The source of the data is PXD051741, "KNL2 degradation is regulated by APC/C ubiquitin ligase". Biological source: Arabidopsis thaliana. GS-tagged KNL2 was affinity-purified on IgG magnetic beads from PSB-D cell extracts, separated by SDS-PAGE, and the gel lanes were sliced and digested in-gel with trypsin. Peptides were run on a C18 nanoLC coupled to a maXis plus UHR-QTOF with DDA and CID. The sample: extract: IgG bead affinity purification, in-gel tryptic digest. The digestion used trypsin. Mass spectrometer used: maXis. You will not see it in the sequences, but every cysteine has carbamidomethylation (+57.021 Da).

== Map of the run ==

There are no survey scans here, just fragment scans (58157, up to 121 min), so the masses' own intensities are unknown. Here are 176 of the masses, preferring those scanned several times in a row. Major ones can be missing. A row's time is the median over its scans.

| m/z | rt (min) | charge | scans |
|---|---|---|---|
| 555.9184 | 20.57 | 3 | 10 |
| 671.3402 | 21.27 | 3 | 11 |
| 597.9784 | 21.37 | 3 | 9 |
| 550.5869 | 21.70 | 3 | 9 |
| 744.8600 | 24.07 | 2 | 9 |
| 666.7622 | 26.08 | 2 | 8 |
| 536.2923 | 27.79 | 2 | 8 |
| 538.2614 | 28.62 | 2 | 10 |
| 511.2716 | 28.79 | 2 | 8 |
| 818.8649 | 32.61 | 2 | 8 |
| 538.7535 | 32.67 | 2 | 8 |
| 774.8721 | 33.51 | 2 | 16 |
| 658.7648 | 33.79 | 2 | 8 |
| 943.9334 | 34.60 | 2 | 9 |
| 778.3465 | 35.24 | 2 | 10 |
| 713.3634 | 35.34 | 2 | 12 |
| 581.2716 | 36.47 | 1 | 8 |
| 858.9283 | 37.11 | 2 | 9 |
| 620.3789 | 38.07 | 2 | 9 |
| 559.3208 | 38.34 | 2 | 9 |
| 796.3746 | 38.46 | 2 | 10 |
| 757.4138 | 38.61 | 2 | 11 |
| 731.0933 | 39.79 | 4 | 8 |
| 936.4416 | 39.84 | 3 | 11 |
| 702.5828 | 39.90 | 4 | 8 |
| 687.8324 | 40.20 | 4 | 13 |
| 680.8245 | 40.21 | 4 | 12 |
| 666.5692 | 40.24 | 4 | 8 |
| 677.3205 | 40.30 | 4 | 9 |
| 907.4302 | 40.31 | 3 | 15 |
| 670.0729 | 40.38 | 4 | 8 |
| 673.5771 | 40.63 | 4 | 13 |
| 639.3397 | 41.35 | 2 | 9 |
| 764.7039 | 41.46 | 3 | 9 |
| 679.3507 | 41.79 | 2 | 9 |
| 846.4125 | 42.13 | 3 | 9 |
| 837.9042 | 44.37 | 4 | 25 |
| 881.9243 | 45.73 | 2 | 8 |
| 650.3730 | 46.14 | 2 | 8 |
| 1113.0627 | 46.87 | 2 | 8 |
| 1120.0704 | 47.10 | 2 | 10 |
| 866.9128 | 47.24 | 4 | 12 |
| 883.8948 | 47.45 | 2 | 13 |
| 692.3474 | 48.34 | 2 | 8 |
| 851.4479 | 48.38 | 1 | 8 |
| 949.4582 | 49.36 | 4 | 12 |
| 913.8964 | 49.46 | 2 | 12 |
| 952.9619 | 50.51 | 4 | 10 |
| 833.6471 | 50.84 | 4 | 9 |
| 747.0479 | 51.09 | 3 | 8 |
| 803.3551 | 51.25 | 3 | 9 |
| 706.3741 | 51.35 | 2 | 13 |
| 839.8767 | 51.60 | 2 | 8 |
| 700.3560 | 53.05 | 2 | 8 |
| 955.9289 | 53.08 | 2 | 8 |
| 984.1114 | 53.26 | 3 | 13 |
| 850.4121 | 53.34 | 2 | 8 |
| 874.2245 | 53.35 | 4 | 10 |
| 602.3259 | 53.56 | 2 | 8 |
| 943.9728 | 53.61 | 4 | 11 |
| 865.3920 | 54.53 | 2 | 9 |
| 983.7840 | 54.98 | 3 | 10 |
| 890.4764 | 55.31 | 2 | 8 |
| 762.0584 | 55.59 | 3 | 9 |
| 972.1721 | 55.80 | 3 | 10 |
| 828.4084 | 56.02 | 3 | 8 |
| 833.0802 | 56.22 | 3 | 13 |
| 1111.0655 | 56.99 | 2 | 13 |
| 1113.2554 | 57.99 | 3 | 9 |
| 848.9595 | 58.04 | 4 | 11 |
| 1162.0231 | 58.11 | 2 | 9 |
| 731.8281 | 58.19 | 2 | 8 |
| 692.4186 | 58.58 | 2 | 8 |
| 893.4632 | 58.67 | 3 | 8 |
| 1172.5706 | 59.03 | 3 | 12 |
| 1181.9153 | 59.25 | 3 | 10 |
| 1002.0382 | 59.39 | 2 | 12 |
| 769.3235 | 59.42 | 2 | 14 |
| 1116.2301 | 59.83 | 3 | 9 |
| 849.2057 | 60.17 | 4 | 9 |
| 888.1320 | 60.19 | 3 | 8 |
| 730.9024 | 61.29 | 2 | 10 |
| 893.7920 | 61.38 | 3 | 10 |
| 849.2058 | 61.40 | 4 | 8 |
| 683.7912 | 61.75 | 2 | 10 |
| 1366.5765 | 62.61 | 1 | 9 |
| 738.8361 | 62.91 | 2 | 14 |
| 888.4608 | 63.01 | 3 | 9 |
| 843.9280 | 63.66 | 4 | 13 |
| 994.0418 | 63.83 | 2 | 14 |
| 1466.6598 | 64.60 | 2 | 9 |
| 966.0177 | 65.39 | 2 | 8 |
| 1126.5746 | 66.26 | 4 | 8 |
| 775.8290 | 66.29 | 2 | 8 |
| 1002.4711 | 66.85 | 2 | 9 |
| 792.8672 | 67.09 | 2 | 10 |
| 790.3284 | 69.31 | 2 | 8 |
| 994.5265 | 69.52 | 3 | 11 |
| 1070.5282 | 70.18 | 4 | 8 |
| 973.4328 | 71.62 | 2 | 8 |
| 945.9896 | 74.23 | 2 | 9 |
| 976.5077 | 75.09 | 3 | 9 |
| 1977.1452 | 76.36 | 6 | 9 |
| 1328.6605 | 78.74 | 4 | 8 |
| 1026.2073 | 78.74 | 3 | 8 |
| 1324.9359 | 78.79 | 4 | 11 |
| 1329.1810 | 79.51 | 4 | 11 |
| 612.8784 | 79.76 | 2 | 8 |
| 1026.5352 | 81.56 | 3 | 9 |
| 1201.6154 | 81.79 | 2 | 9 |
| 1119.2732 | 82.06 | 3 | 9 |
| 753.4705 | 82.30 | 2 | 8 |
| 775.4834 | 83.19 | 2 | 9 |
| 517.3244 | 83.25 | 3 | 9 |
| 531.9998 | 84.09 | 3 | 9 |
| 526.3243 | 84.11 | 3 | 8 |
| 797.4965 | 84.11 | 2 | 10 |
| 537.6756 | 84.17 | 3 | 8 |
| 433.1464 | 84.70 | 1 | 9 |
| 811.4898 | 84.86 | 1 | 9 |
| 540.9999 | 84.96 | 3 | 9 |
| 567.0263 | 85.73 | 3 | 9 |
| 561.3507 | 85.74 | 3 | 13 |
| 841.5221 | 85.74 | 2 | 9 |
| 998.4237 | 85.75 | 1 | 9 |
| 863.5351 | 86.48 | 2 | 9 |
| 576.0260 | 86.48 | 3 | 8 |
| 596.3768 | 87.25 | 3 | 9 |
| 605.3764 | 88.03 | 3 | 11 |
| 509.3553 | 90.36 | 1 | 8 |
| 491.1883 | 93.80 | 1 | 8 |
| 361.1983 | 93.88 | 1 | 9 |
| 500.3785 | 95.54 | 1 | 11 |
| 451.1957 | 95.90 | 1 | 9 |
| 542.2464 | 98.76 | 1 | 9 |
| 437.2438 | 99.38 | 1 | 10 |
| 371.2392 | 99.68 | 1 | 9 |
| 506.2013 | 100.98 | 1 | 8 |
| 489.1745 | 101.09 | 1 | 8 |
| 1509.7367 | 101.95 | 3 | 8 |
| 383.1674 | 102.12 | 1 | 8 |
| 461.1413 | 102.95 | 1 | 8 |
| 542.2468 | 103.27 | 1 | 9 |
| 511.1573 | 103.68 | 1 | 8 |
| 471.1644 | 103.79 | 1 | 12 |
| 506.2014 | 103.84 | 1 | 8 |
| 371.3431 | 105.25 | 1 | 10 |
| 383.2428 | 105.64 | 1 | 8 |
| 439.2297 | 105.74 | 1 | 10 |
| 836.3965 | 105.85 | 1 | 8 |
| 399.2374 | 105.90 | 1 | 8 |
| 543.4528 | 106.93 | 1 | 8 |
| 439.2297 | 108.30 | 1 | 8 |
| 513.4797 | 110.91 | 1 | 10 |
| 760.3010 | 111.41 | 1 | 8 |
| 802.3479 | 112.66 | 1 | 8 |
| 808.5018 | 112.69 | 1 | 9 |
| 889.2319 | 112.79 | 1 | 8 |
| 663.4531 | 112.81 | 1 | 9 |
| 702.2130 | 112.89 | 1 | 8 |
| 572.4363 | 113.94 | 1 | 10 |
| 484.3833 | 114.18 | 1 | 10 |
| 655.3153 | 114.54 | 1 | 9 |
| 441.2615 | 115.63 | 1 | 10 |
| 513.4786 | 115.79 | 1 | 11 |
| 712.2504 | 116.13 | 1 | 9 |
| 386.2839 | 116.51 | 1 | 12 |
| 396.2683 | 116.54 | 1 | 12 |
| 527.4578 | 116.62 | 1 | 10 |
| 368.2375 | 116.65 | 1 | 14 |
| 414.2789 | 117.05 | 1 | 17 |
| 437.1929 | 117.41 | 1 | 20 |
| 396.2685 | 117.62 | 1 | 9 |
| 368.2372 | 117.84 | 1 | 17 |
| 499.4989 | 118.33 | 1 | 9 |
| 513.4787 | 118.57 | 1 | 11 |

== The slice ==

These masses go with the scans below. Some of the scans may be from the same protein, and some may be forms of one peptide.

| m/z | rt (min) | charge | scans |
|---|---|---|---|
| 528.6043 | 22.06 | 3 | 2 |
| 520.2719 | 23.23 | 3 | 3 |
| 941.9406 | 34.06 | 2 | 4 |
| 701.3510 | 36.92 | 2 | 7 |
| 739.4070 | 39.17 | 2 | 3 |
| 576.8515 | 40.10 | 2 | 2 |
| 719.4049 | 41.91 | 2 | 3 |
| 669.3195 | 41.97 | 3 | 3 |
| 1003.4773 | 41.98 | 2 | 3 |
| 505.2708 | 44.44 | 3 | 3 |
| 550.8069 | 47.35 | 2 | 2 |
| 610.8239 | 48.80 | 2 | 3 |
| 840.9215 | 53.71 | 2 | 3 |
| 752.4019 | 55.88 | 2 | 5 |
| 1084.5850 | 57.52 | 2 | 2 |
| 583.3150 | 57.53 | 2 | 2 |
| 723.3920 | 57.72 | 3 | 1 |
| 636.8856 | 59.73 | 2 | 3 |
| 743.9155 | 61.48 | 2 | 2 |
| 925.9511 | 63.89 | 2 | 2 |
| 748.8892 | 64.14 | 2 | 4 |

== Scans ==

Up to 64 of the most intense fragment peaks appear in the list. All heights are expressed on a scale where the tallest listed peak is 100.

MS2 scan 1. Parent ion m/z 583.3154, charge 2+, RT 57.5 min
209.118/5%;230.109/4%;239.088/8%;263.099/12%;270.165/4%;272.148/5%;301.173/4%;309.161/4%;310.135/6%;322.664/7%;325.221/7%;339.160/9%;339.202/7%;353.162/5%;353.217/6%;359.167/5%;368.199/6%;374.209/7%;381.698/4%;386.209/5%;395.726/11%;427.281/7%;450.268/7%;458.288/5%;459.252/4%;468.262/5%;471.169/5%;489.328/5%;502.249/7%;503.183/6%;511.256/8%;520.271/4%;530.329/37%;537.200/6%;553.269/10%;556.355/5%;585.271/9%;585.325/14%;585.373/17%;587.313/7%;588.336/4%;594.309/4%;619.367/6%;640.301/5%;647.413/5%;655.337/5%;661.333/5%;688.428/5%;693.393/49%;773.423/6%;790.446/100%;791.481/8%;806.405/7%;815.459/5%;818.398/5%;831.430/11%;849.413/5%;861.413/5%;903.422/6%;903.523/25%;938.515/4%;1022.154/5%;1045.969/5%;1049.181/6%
Rank 1: FDLPYLIER, probability 98%
Protein: DNA polymerase delta catalytic subunit (POLD1, Q9LVN7)
Peak assignments: 374.209 LPY internal | 395.726 y6^2 | 530.329 y4 | 693.393 y5 | 773.423 y6-17 | 790.446 y6 | 903.523 y7

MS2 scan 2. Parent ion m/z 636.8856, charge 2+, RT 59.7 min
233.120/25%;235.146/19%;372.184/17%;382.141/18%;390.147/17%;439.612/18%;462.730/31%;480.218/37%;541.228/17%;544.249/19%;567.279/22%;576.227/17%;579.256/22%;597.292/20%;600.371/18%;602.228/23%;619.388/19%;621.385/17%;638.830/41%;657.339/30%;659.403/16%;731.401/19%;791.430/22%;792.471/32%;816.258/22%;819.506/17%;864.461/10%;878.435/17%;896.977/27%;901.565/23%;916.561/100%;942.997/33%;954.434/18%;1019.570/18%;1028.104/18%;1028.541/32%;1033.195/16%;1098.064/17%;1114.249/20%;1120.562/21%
Rank 1: VTGVPISFLLAR, probability 90%
Protein: DNA polymerase delta catalytic subunit (POLD1, Q9LVN7)
Peak assignments: 619.388 y5 | 819.506 y7 | 916.561 y8

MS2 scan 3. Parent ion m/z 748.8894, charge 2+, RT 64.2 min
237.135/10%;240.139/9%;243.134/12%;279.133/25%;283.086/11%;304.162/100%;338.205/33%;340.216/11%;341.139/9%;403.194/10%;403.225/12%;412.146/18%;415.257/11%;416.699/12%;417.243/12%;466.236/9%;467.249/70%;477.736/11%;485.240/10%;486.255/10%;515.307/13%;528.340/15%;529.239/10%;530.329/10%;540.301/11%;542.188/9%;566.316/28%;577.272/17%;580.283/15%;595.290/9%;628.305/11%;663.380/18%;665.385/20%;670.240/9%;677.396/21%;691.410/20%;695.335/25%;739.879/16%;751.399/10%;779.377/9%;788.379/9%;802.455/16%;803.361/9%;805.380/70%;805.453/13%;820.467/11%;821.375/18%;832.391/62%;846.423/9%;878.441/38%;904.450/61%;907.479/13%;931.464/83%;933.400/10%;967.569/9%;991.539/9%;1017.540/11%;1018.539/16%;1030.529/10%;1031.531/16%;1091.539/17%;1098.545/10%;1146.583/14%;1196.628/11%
Rank 1: [-17.0265]-QIIEVVHYLDER, probability 99%
Protein: Structural maintenance of chromosomes protein 3 (SMC3, Q56YN8)
Peak assignments: 304.162 y2 | 338.205 b3 | 416.699 y6^2 | 466.236 y7^2 | 467.249 b4 | 529.239 HYLD internal | 566.316 b5 | 580.283 y9^2 | 665.385 b6 | 695.335 y5 | 739.879 parent-18^2 | 832.391 y6 | 931.464 y7 | 1030.529 y8

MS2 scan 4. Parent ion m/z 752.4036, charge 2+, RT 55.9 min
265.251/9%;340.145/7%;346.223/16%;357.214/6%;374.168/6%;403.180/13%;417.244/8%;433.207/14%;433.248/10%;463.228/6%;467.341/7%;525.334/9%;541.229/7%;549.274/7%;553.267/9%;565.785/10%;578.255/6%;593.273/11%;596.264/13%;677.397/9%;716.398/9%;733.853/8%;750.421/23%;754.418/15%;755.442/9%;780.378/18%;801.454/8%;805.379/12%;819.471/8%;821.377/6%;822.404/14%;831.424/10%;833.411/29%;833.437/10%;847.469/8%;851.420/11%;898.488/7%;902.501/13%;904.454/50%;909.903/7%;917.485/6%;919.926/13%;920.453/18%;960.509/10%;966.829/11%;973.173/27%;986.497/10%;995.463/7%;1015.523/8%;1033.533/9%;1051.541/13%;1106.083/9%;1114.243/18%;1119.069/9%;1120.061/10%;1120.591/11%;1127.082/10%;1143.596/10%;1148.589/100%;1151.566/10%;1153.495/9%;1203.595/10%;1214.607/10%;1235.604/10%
Rank 1: EILPSLAAIYN[+0.9840]GNK, probability 65% / EILPSLAAIYNGN[+0.9840]K, probability 15% / something unlisted, probability 20%
Protein: Serine/threonine-protein kinase RUNKEL (RUK, F4JY37)
Peak assignments, taking the likeliest candidate: 433.207 y4 | 565.785 y11-18^2 | 596.264 y5 | 780.378 y7 | 851.420 y8 | 1033.533 y10-18 | 1051.541 y10 | 1148.589 y11

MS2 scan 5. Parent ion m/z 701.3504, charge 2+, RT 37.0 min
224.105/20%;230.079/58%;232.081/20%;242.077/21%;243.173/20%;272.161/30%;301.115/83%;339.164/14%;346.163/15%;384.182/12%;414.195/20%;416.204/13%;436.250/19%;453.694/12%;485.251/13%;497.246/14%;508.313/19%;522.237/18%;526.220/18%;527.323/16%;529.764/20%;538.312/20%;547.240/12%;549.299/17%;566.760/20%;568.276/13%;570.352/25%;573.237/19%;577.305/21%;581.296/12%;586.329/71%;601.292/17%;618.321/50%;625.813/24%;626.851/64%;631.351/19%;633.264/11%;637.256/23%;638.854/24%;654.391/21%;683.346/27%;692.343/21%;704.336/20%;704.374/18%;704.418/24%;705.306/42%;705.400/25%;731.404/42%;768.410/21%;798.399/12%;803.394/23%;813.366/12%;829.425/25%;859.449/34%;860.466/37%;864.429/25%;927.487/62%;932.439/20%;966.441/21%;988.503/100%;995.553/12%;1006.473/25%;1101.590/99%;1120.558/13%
Rank 1: NDALEQLNTVER, probability 99%
Protein: Structural maintenance of chromosomes protein 3 (SMC3, Q56YN8)
Peak assignments: 230.079 b2 | 301.115 b3 | 414.195 b4 | 526.220 b5-17 | 601.292 y5-17 | 618.321 y5 | 692.343 parent-18^2 | 731.404 y6 | 988.503 y8 | 1101.590 y9

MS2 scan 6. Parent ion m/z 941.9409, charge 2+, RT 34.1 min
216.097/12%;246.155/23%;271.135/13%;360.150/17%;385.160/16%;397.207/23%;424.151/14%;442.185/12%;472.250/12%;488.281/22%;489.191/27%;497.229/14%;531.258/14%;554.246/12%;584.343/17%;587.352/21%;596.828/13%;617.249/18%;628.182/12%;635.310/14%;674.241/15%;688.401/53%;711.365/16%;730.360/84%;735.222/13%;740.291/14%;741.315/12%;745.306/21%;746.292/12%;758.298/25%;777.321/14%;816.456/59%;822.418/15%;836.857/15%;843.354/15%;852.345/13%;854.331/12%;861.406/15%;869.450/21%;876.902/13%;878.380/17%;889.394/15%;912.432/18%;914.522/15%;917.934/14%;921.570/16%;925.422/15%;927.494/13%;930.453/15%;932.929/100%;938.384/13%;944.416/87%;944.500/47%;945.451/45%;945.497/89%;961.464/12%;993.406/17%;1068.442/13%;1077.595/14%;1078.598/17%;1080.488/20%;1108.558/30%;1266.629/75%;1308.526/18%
Rank 1: QSGSEQGTYEGATVLEAR, probability 99%
Protein: DNA polymerase delta catalytic subunit (POLD1, Q9LVN7)
Peak assignments: 216.097 b2 | 246.155 y2 | 360.150 b4 | 488.281 y4 | 489.191 b5 | 587.352 y5 | 617.249 b6 | 688.401 y6 | 758.298 b8-17 | 816.456 y8 | 927.494 y9-18 | 932.929 parent-18^2 | 938.384 b9 | 945.497 y9 | 1108.558 y10 | 1266.629 y12

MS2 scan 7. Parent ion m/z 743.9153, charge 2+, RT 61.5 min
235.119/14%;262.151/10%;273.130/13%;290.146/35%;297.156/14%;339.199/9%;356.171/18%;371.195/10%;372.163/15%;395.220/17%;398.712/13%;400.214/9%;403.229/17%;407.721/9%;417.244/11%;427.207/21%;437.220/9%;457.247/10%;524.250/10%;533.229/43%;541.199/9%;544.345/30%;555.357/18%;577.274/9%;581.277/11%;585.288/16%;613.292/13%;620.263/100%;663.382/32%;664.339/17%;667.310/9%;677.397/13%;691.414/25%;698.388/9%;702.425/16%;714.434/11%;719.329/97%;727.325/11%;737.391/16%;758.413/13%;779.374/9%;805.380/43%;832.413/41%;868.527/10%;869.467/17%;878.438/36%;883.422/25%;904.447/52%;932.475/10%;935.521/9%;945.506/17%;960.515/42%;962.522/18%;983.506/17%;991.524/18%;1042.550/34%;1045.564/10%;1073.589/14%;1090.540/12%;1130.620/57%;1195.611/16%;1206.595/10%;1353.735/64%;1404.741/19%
Rank 1: AATLGIEEFPLLGR, probability 90%
Protein: DNA polymerase delta catalytic subunit (POLD1, Q9LVN7)
Peak assignments: 339.199 b4-18 | 407.721 y7-17^2 | 555.357 y5 | 702.425 y6 | 932.475 b9 | 960.515 y8 | 1073.589 y9 | 1130.620 y10

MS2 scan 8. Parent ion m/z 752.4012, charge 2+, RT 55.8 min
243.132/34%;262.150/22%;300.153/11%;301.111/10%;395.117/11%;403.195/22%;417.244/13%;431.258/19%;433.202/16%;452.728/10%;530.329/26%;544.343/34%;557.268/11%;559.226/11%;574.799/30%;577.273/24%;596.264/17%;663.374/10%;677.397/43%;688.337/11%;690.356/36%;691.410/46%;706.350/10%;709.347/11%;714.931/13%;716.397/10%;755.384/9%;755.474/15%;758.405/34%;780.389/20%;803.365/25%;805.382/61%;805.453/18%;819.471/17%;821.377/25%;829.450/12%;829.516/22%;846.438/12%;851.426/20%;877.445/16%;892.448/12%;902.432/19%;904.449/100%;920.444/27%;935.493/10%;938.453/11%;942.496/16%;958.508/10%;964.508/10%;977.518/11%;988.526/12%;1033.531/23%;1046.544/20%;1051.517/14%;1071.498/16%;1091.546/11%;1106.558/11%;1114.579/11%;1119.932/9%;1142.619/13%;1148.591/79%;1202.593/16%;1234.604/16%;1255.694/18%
Rank 1: EILPSLAAIYN[+0.9840]GNK, probability 80% / EILPSLAAIYNGN[+0.9840]K, probability 15%
Protein: Serine/threonine-protein kinase RUNKEL (RUK, F4JY37)
Peak assignments, taking the likeliest candidate: 243.132 b2 | 433.202 y4 | 574.799 y11^2 | 596.264 y5 | 709.347 y6 | 780.389 y7 | 851.426 y8 | 964.508 y9 | 1033.531 y10-18 | 1148.591 y11

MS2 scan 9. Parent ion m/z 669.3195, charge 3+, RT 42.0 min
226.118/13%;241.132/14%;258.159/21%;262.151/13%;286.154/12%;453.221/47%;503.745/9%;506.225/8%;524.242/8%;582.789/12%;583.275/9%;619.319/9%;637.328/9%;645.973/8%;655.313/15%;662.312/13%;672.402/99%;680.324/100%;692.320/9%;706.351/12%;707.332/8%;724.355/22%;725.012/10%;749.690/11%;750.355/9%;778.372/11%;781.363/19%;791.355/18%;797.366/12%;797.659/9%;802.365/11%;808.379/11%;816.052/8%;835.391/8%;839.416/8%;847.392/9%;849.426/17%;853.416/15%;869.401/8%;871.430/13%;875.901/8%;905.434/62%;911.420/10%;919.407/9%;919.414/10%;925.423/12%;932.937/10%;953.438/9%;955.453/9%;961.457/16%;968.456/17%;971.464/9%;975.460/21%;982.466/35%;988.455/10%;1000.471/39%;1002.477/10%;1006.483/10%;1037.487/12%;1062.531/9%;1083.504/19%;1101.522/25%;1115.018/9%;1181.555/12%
Rank 1: EAVHSLSFETPQPSDFSK, probability 99%
Protein: Serine/threonine-protein kinase RUNKEL (RUK, F4JY37)
Peak assignments: 226.118 PQ internal | 453.221 y8^2 | 503.745 y9^2 | 524.242 b5 | 583.275 y5 | 619.319 b6-18 | 637.328 b6 | 655.313 b12-17^2 | 662.312 y6-18 | 680.324 y6 | 706.351 b7-18 | 724.355 b7 | 791.355 y7-17 | 808.379 y7 | 853.416 b8-18 | 871.430 b8 | 905.434 y8 | 982.466 b9-18 | 1000.471 b9 | 1006.483 y9 | 1083.504 b10-18 | 1101.522 b10

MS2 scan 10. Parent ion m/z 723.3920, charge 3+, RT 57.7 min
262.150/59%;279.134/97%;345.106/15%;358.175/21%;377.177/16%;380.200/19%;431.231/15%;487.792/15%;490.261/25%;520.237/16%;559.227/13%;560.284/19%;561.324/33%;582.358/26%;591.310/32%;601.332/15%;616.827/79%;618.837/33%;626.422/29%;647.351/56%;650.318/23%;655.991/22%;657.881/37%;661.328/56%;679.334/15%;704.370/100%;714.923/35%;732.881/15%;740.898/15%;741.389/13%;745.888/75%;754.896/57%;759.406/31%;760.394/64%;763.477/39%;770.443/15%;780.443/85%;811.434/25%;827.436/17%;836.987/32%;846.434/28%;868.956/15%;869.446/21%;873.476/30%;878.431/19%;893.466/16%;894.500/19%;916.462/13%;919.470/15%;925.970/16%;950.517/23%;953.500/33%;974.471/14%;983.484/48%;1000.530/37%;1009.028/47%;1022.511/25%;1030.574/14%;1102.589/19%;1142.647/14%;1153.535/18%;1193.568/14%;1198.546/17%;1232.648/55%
Rank 1: QLQVIDQQITQLVTEQQR, probability 90%
Protein: Structural maintenance of chromosomes protein 3 (SMC3, Q56YN8)
Peak assignments: 431.231 y3 | 560.284 y4 | 582.358 b5 | 661.328 y5 | 760.394 y6 | 873.476 y7 | 953.500 b8 | 1102.589 y9

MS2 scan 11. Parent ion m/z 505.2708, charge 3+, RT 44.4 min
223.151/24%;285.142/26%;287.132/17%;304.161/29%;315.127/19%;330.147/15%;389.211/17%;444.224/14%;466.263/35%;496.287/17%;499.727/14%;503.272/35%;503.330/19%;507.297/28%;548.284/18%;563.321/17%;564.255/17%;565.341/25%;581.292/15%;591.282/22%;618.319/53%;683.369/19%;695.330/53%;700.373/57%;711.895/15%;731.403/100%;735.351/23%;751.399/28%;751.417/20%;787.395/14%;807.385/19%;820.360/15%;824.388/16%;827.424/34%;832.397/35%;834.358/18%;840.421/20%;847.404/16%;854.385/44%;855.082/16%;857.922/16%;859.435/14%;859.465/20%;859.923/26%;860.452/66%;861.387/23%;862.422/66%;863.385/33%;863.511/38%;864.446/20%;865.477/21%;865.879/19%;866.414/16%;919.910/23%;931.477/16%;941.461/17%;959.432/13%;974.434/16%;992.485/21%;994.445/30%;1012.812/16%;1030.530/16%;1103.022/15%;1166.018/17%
Relative to scan 3, this peptide measures about 17.03 Da heavier. Shared peaks include that scan's y2, y5, y6, y7 and y8.
Rank 1: QIIEVVHYLDER, probability 90%
Protein: Structural maintenance of chromosomes protein 3 (SMC3, Q56YN8)
Peak assignments: 287.132 y2-17 | 304.161 y2 | 466.263 b4-18 | 565.341 b5-18 | 695.330 y5 | 832.397 y6 | 931.477 y7 | 1030.530 y8

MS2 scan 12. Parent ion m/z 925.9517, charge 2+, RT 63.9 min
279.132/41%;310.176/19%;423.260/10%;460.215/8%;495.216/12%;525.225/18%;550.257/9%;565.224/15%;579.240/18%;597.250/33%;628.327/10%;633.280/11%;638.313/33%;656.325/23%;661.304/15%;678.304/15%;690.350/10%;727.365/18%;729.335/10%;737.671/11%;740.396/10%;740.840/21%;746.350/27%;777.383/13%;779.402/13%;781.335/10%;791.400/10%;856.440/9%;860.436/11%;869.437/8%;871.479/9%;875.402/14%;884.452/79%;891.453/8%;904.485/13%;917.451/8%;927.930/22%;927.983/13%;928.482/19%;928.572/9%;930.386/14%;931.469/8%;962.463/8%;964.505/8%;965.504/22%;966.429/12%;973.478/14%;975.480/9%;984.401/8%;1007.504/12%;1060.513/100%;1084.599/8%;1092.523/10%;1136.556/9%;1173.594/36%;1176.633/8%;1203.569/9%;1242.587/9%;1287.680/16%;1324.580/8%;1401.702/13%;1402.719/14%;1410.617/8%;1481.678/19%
Rank 1: FSSQDLISNLCYIYK, probability 99%
Protein: Serine/threonine-protein kinase RUNKEL (RUK, F4JY37)
Peak assignments: 310.176 y2 | 423.260 y3 | 565.224 b5 | 678.304 b6 | 729.335 y5-17 | 746.350 y5 | 791.400 b7 | 973.478 y7 | 1060.513 y8 | 1173.594 y9 | 1401.702 y11 | 1410.617 b12-18

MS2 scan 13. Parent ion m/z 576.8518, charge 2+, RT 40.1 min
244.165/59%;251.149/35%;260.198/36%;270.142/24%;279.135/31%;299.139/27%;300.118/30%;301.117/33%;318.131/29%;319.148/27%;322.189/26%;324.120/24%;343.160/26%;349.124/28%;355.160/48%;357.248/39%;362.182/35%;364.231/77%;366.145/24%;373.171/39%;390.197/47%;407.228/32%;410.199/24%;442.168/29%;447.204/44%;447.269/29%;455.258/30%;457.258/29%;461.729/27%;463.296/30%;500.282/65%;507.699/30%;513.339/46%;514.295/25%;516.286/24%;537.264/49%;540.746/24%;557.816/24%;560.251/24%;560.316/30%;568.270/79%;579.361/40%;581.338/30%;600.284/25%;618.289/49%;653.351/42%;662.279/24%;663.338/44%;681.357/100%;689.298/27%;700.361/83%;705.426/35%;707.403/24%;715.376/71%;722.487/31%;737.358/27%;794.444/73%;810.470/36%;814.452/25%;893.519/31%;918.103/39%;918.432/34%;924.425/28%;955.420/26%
Rank 1: STELHLLVLK, probability 99%
Protein: Serine/threonine-protein kinase RUNKEL (RUK, F4JY37)
Peak assignments: 260.198 y2 | 300.118 b3-18 | 318.131 b3 | 568.270 b5 | 663.338 b6-18 | 681.357 b6 | 722.487 y6 | 794.444 b7 | 893.519 b8

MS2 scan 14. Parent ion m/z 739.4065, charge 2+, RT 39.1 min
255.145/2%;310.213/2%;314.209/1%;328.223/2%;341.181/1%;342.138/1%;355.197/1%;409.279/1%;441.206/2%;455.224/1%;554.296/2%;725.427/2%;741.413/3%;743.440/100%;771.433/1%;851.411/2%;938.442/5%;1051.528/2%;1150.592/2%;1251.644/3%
Rank 1: IITVLSGSSSGLSEK, probability 90%
Protein: Serine/threonine-protein kinase RUNKEL (RUK, F4JY37)
Peak assignments: 310.213 b3-18 | 328.223 b3 | 409.279 b4-18 | 851.411 y9 | 938.442 y10 | 1051.528 y11 | 1150.592 y12 | 1251.644 y13

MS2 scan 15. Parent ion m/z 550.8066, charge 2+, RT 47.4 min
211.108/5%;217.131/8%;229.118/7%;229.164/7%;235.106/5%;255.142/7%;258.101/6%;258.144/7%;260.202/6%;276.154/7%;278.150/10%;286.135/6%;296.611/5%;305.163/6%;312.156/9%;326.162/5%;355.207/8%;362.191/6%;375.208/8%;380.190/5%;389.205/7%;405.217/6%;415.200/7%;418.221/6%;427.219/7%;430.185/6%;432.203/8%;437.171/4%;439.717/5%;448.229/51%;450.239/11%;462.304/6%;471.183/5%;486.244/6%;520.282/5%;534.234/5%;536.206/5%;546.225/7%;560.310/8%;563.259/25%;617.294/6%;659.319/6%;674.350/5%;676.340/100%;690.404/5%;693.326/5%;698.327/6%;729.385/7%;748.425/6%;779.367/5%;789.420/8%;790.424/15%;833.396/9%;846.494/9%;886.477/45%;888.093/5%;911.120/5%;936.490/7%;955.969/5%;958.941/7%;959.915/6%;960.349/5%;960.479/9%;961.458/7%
Rank 1: ITPILDSWR, probability 99%
Protein: Serine/threonine-protein kinase RUNKEL (RUK, F4JY37)
Peak assignments: 448.229 y3 | 546.225 y4-17 | 563.259 y4 | 659.319 y5-17 | 676.340 y5 | 789.420 y6 | 886.477 y7

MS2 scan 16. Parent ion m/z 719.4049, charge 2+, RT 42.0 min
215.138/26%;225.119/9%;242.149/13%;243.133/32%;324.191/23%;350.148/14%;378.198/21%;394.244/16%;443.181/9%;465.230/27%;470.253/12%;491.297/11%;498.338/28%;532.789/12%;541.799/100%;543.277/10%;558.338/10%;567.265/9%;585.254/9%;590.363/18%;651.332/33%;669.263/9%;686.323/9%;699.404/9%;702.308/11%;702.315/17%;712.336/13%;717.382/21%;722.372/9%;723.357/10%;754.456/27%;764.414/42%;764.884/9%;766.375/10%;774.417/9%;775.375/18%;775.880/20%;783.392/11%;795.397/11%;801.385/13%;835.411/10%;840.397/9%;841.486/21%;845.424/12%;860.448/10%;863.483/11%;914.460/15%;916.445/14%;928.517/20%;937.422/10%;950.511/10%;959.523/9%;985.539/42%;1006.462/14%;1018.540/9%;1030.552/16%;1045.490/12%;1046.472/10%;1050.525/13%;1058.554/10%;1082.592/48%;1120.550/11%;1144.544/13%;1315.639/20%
Rank 1: ELLPGSSGQAPIIR, probability 99%
Protein: DNA polymerase delta catalytic subunit (POLD1, Q9LVN7)
Peak assignments: 215.138 a2 | 243.133 b2 | 498.338 y4 | 532.789 y11-18^2 | 541.799 y11^2 | 754.456 y7 | 841.486 y8 | 928.517 y9 | 985.539 y10 | 1082.592 y11

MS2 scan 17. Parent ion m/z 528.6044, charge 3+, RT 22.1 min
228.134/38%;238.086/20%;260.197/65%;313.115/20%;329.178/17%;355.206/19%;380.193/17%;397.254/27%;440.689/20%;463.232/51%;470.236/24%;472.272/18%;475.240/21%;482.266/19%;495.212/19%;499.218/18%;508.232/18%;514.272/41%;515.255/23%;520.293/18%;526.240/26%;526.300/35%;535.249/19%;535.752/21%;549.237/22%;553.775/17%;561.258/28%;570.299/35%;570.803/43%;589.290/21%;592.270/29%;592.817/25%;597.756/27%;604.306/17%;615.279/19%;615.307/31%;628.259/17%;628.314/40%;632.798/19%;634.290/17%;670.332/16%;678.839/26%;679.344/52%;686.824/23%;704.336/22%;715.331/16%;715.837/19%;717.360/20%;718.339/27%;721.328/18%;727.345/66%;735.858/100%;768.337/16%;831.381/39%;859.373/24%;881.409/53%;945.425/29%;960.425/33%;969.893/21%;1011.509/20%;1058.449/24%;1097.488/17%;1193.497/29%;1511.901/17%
Rank 1: LNTDLTERDEHIK, probability 99%
Protein: Structural maintenance of chromosomes protein 3 (SMC3, Q56YN8)
Peak assignments: 228.134 b2 | 260.197 y2 | 329.178 b3 | 380.193 EHI internal | 397.254 y3 | 463.232 b8-18^2 | 514.272 y8^2 | 526.300 y4 | 570.803 y9^2 | 628.314 y10^2 | 670.332 y11-17^2 | 678.839 y11^2 | 727.345 y12-17^2 | 735.858 y12^2

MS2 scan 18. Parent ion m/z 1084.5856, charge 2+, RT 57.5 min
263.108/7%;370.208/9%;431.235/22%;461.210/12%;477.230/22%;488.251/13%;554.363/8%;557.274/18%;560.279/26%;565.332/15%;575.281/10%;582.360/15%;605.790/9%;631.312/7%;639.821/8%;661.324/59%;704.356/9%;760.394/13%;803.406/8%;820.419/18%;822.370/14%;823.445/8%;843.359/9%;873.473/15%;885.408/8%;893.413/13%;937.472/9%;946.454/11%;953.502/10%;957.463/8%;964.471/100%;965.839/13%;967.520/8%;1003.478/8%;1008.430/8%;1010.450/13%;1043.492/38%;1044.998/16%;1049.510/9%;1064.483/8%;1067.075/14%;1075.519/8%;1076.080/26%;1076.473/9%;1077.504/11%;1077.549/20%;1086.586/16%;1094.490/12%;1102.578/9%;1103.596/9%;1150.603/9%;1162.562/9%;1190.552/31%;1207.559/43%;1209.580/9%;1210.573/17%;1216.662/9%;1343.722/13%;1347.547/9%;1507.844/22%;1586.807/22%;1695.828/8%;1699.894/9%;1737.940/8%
Same neutral mass as scan 10, at another charge and at about the same time. The peaks in common include scan 10's b5, b8, y3, y4, y5, y6, y7 and y9.
Rank 1: QLQVIDQQITQLVTEQQR, probability 99%
Protein: Structural maintenance of chromosomes protein 3 (SMC3, Q56YN8)
Peak assignments: 370.208 b3 | 431.235 y3 | 554.363 a5 | 560.279 y4 | 565.332 b5-17 | 582.360 b5 | 661.324 y5 | 760.394 y6 | 873.473 y7 | 953.502 b8 | 1076.080 parent-17^2 | 1102.578 y9 | 1150.603 b10-17 | 1343.722 y11 | 1507.844 b13 | 1586.807 y13 | 1699.894 y14 | 1737.940 b15

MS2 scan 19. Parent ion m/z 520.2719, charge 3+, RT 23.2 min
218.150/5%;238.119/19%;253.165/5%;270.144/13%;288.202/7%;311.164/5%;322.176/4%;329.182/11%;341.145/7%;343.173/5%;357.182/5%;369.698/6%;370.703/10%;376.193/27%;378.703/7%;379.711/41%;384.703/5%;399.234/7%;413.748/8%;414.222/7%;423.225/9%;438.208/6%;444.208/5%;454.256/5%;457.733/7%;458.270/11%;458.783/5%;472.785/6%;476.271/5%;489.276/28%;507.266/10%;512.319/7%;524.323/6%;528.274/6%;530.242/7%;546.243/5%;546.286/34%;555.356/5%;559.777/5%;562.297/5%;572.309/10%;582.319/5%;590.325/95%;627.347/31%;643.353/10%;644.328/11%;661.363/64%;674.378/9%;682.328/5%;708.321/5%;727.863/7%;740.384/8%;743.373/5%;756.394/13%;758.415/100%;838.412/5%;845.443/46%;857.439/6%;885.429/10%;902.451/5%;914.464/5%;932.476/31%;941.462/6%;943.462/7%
Rank 1: LRELDEEKEELR, probability 99%
Protein: Structural maintenance of chromosomes protein 3 (SMC3, Q56YN8)
Peak assignments: 253.165 b2-17 | 288.202 y2 | 329.182 y5-17^2 | 369.698 b6-18^2 | 378.703 b6^2 | 399.234 b3 | 457.733 y7-18^2 | 507.266 b8^2 | 512.319 b4 | 528.274 y4-18 | 546.286 y4 | 627.347 b5 | 674.378 y5 | 756.394 b6 | 857.439 a7 | 885.429 b7 | 914.464 y7-18 | 932.476 y7

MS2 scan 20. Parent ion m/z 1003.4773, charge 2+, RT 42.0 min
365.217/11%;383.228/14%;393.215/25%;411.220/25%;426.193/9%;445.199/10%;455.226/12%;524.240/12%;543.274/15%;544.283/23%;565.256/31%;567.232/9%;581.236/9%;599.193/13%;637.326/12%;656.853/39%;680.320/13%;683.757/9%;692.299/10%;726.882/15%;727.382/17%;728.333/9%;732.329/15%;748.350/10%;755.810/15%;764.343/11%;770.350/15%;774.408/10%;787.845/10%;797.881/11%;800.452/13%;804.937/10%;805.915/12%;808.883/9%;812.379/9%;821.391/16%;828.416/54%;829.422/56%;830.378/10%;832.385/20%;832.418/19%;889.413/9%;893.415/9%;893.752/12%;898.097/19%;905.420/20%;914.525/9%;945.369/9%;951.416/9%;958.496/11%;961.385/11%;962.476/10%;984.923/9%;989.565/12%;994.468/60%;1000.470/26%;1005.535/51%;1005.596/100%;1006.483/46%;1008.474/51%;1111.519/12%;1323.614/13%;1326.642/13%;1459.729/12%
The same neutral mass as scan 9, at another charge and at about the same time. The peaks in common include that scan's b5, b6, b9, y6, y8 and y9.
Rank 1: EAVHSLSFETPQPSDFSK, probability 90%
Protein: Serine/threonine-protein kinase RUNKEL (RUK, F4JY37)
Peak assignments: 524.240 b5 | 565.256 y5-18 | 637.326 b6 | 680.320 y6 | 905.420 y8 | 994.468 parent-18^2 | 1000.470 b9 | 1006.483 y9 | 1326.642 b12

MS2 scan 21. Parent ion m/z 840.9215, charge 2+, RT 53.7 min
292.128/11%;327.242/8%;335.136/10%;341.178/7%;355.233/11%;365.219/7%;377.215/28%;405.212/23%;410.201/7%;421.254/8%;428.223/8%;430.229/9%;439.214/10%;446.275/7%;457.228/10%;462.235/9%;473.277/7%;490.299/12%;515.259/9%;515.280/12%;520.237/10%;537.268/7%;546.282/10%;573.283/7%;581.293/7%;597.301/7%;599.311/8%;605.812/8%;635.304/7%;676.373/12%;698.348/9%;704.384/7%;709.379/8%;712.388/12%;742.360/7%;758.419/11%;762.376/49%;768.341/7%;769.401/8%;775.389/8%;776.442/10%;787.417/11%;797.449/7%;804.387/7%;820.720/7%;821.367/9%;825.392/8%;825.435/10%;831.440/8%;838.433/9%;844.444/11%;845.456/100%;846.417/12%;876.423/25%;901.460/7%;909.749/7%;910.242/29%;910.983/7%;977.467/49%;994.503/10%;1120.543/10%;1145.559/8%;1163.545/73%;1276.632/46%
Rank 1: YAGLLWTNPQQFDK, probability 99%
Protein: DNA polymerase delta catalytic subunit (POLD1, Q9LVN7)
Peak assignments: 292.128 b3 | 355.233 AGLL internal | 377.215 a4 | 405.212 b4 | 515.259 LWTN internal | 520.237 y4-17 | 537.268 y4 | 762.376 y6 | 787.417 b7-18 | 876.423 y7 | 901.460 b8-18 | 977.467 y8 | 1163.545 y9 | 1276.632 y10

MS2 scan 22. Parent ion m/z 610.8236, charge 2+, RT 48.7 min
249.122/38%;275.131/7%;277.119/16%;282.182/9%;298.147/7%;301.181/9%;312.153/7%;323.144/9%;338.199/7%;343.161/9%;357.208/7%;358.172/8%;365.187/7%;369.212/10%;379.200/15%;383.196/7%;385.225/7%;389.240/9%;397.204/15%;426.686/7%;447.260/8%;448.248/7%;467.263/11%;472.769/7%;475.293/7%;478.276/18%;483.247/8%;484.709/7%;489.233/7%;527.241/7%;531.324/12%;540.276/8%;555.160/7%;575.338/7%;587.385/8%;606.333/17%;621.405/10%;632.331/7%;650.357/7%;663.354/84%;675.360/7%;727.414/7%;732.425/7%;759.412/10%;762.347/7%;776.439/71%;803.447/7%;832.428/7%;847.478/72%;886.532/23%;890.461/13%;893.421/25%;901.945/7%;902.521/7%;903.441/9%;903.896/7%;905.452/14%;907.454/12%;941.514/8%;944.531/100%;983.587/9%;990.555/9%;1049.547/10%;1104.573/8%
Rank 1: FEPALGQVFGR, probability 99%
Protein: Structural maintenance of chromosomes protein 3 (SMC3, Q56YN8)
Peak assignments: 249.122 a2 | 277.119 b2 | 282.182 PAL internal | 467.263 PALGQ internal | 472.769 y9^2 | 478.276 y4 | 540.276 b5-18 | 606.333 y5 | 663.354 y6 | 759.412 y7-17 | 776.439 y7 | 847.478 y8 | 944.531 y9

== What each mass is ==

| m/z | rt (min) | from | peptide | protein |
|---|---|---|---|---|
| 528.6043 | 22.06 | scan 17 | LNTDLTERDEHIK | SMC3 |
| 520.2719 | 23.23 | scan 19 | LRELDEEKEELR | SMC3 |
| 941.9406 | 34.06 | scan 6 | QSGSEQGTYEGATVLEAR | POLD1 |
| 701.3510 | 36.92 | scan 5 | NDALEQLNTVER | SMC3 |
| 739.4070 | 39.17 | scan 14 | IITVLSGSSSGLSEK | RUK |
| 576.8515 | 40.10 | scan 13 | STELHLLVLK | RUK |
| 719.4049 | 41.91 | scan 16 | ELLPGSSGQAPIIR | POLD1 |
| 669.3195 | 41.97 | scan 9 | EAVHSLSFETPQPSDFSK | RUK |
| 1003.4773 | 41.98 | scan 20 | EAVHSLSFETPQPSDFSK | RUK |
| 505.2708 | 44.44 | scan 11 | QIIEVVHYLDER | SMC3 |
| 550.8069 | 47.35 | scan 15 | ITPILDSWR | RUK |
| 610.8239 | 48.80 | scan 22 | FEPALGQVFGR | SMC3 |
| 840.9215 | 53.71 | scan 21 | YAGLLWTNPQQFDK | POLD1 |
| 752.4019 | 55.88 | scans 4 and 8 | EILPSLAAIYN[+0.9840]GNK (site uncertain) | RUK |
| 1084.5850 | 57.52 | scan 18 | QLQVIDQQITQLVTEQQR | SMC3 |
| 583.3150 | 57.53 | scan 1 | FDLPYLIER | POLD1 |
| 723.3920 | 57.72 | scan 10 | QLQVIDQQITQLVTEQQR | SMC3 |
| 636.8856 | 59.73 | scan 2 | VTGVPISFLLAR | POLD1 |
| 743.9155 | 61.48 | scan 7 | AATLGIEEFPLLGR | POLD1 |
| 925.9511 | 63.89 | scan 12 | FSSQDLISNLCYIYK | RUK |
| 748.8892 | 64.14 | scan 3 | [-17.0265]-QIIEVVHYLDER | SMC3 |

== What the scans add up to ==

- Scans 1, 2, 6, 7, 16 and 21: 6 peptides of DNA polymerase delta catalytic subunit (POLD1, Q9LVN7). These scans cover residues 112-125, 397-419, 534-545, 571-588 and 807-820 of its 1095 residues.
- Scans 3, 5, 10, 11, 17, 18, 19 and 22: 6 peptides of Structural maintenance of chromosomes protein 3 (SMC3, Q56YN8). These scans cover residues 188-211, 324-335, 423-435, 610-620 and 693-710 of its 1204 residues.
- Scans 4, 8, 9, 12, 13, 14, 15 and 20: 6 peptides of Serine/threonine-protein kinase RUNKEL (RUK, F4JY37). These scans cover residues 531-548, 561-575, 742-756, 1022-1035, 1284-1292 and 1296-1305 of its 1366 residues.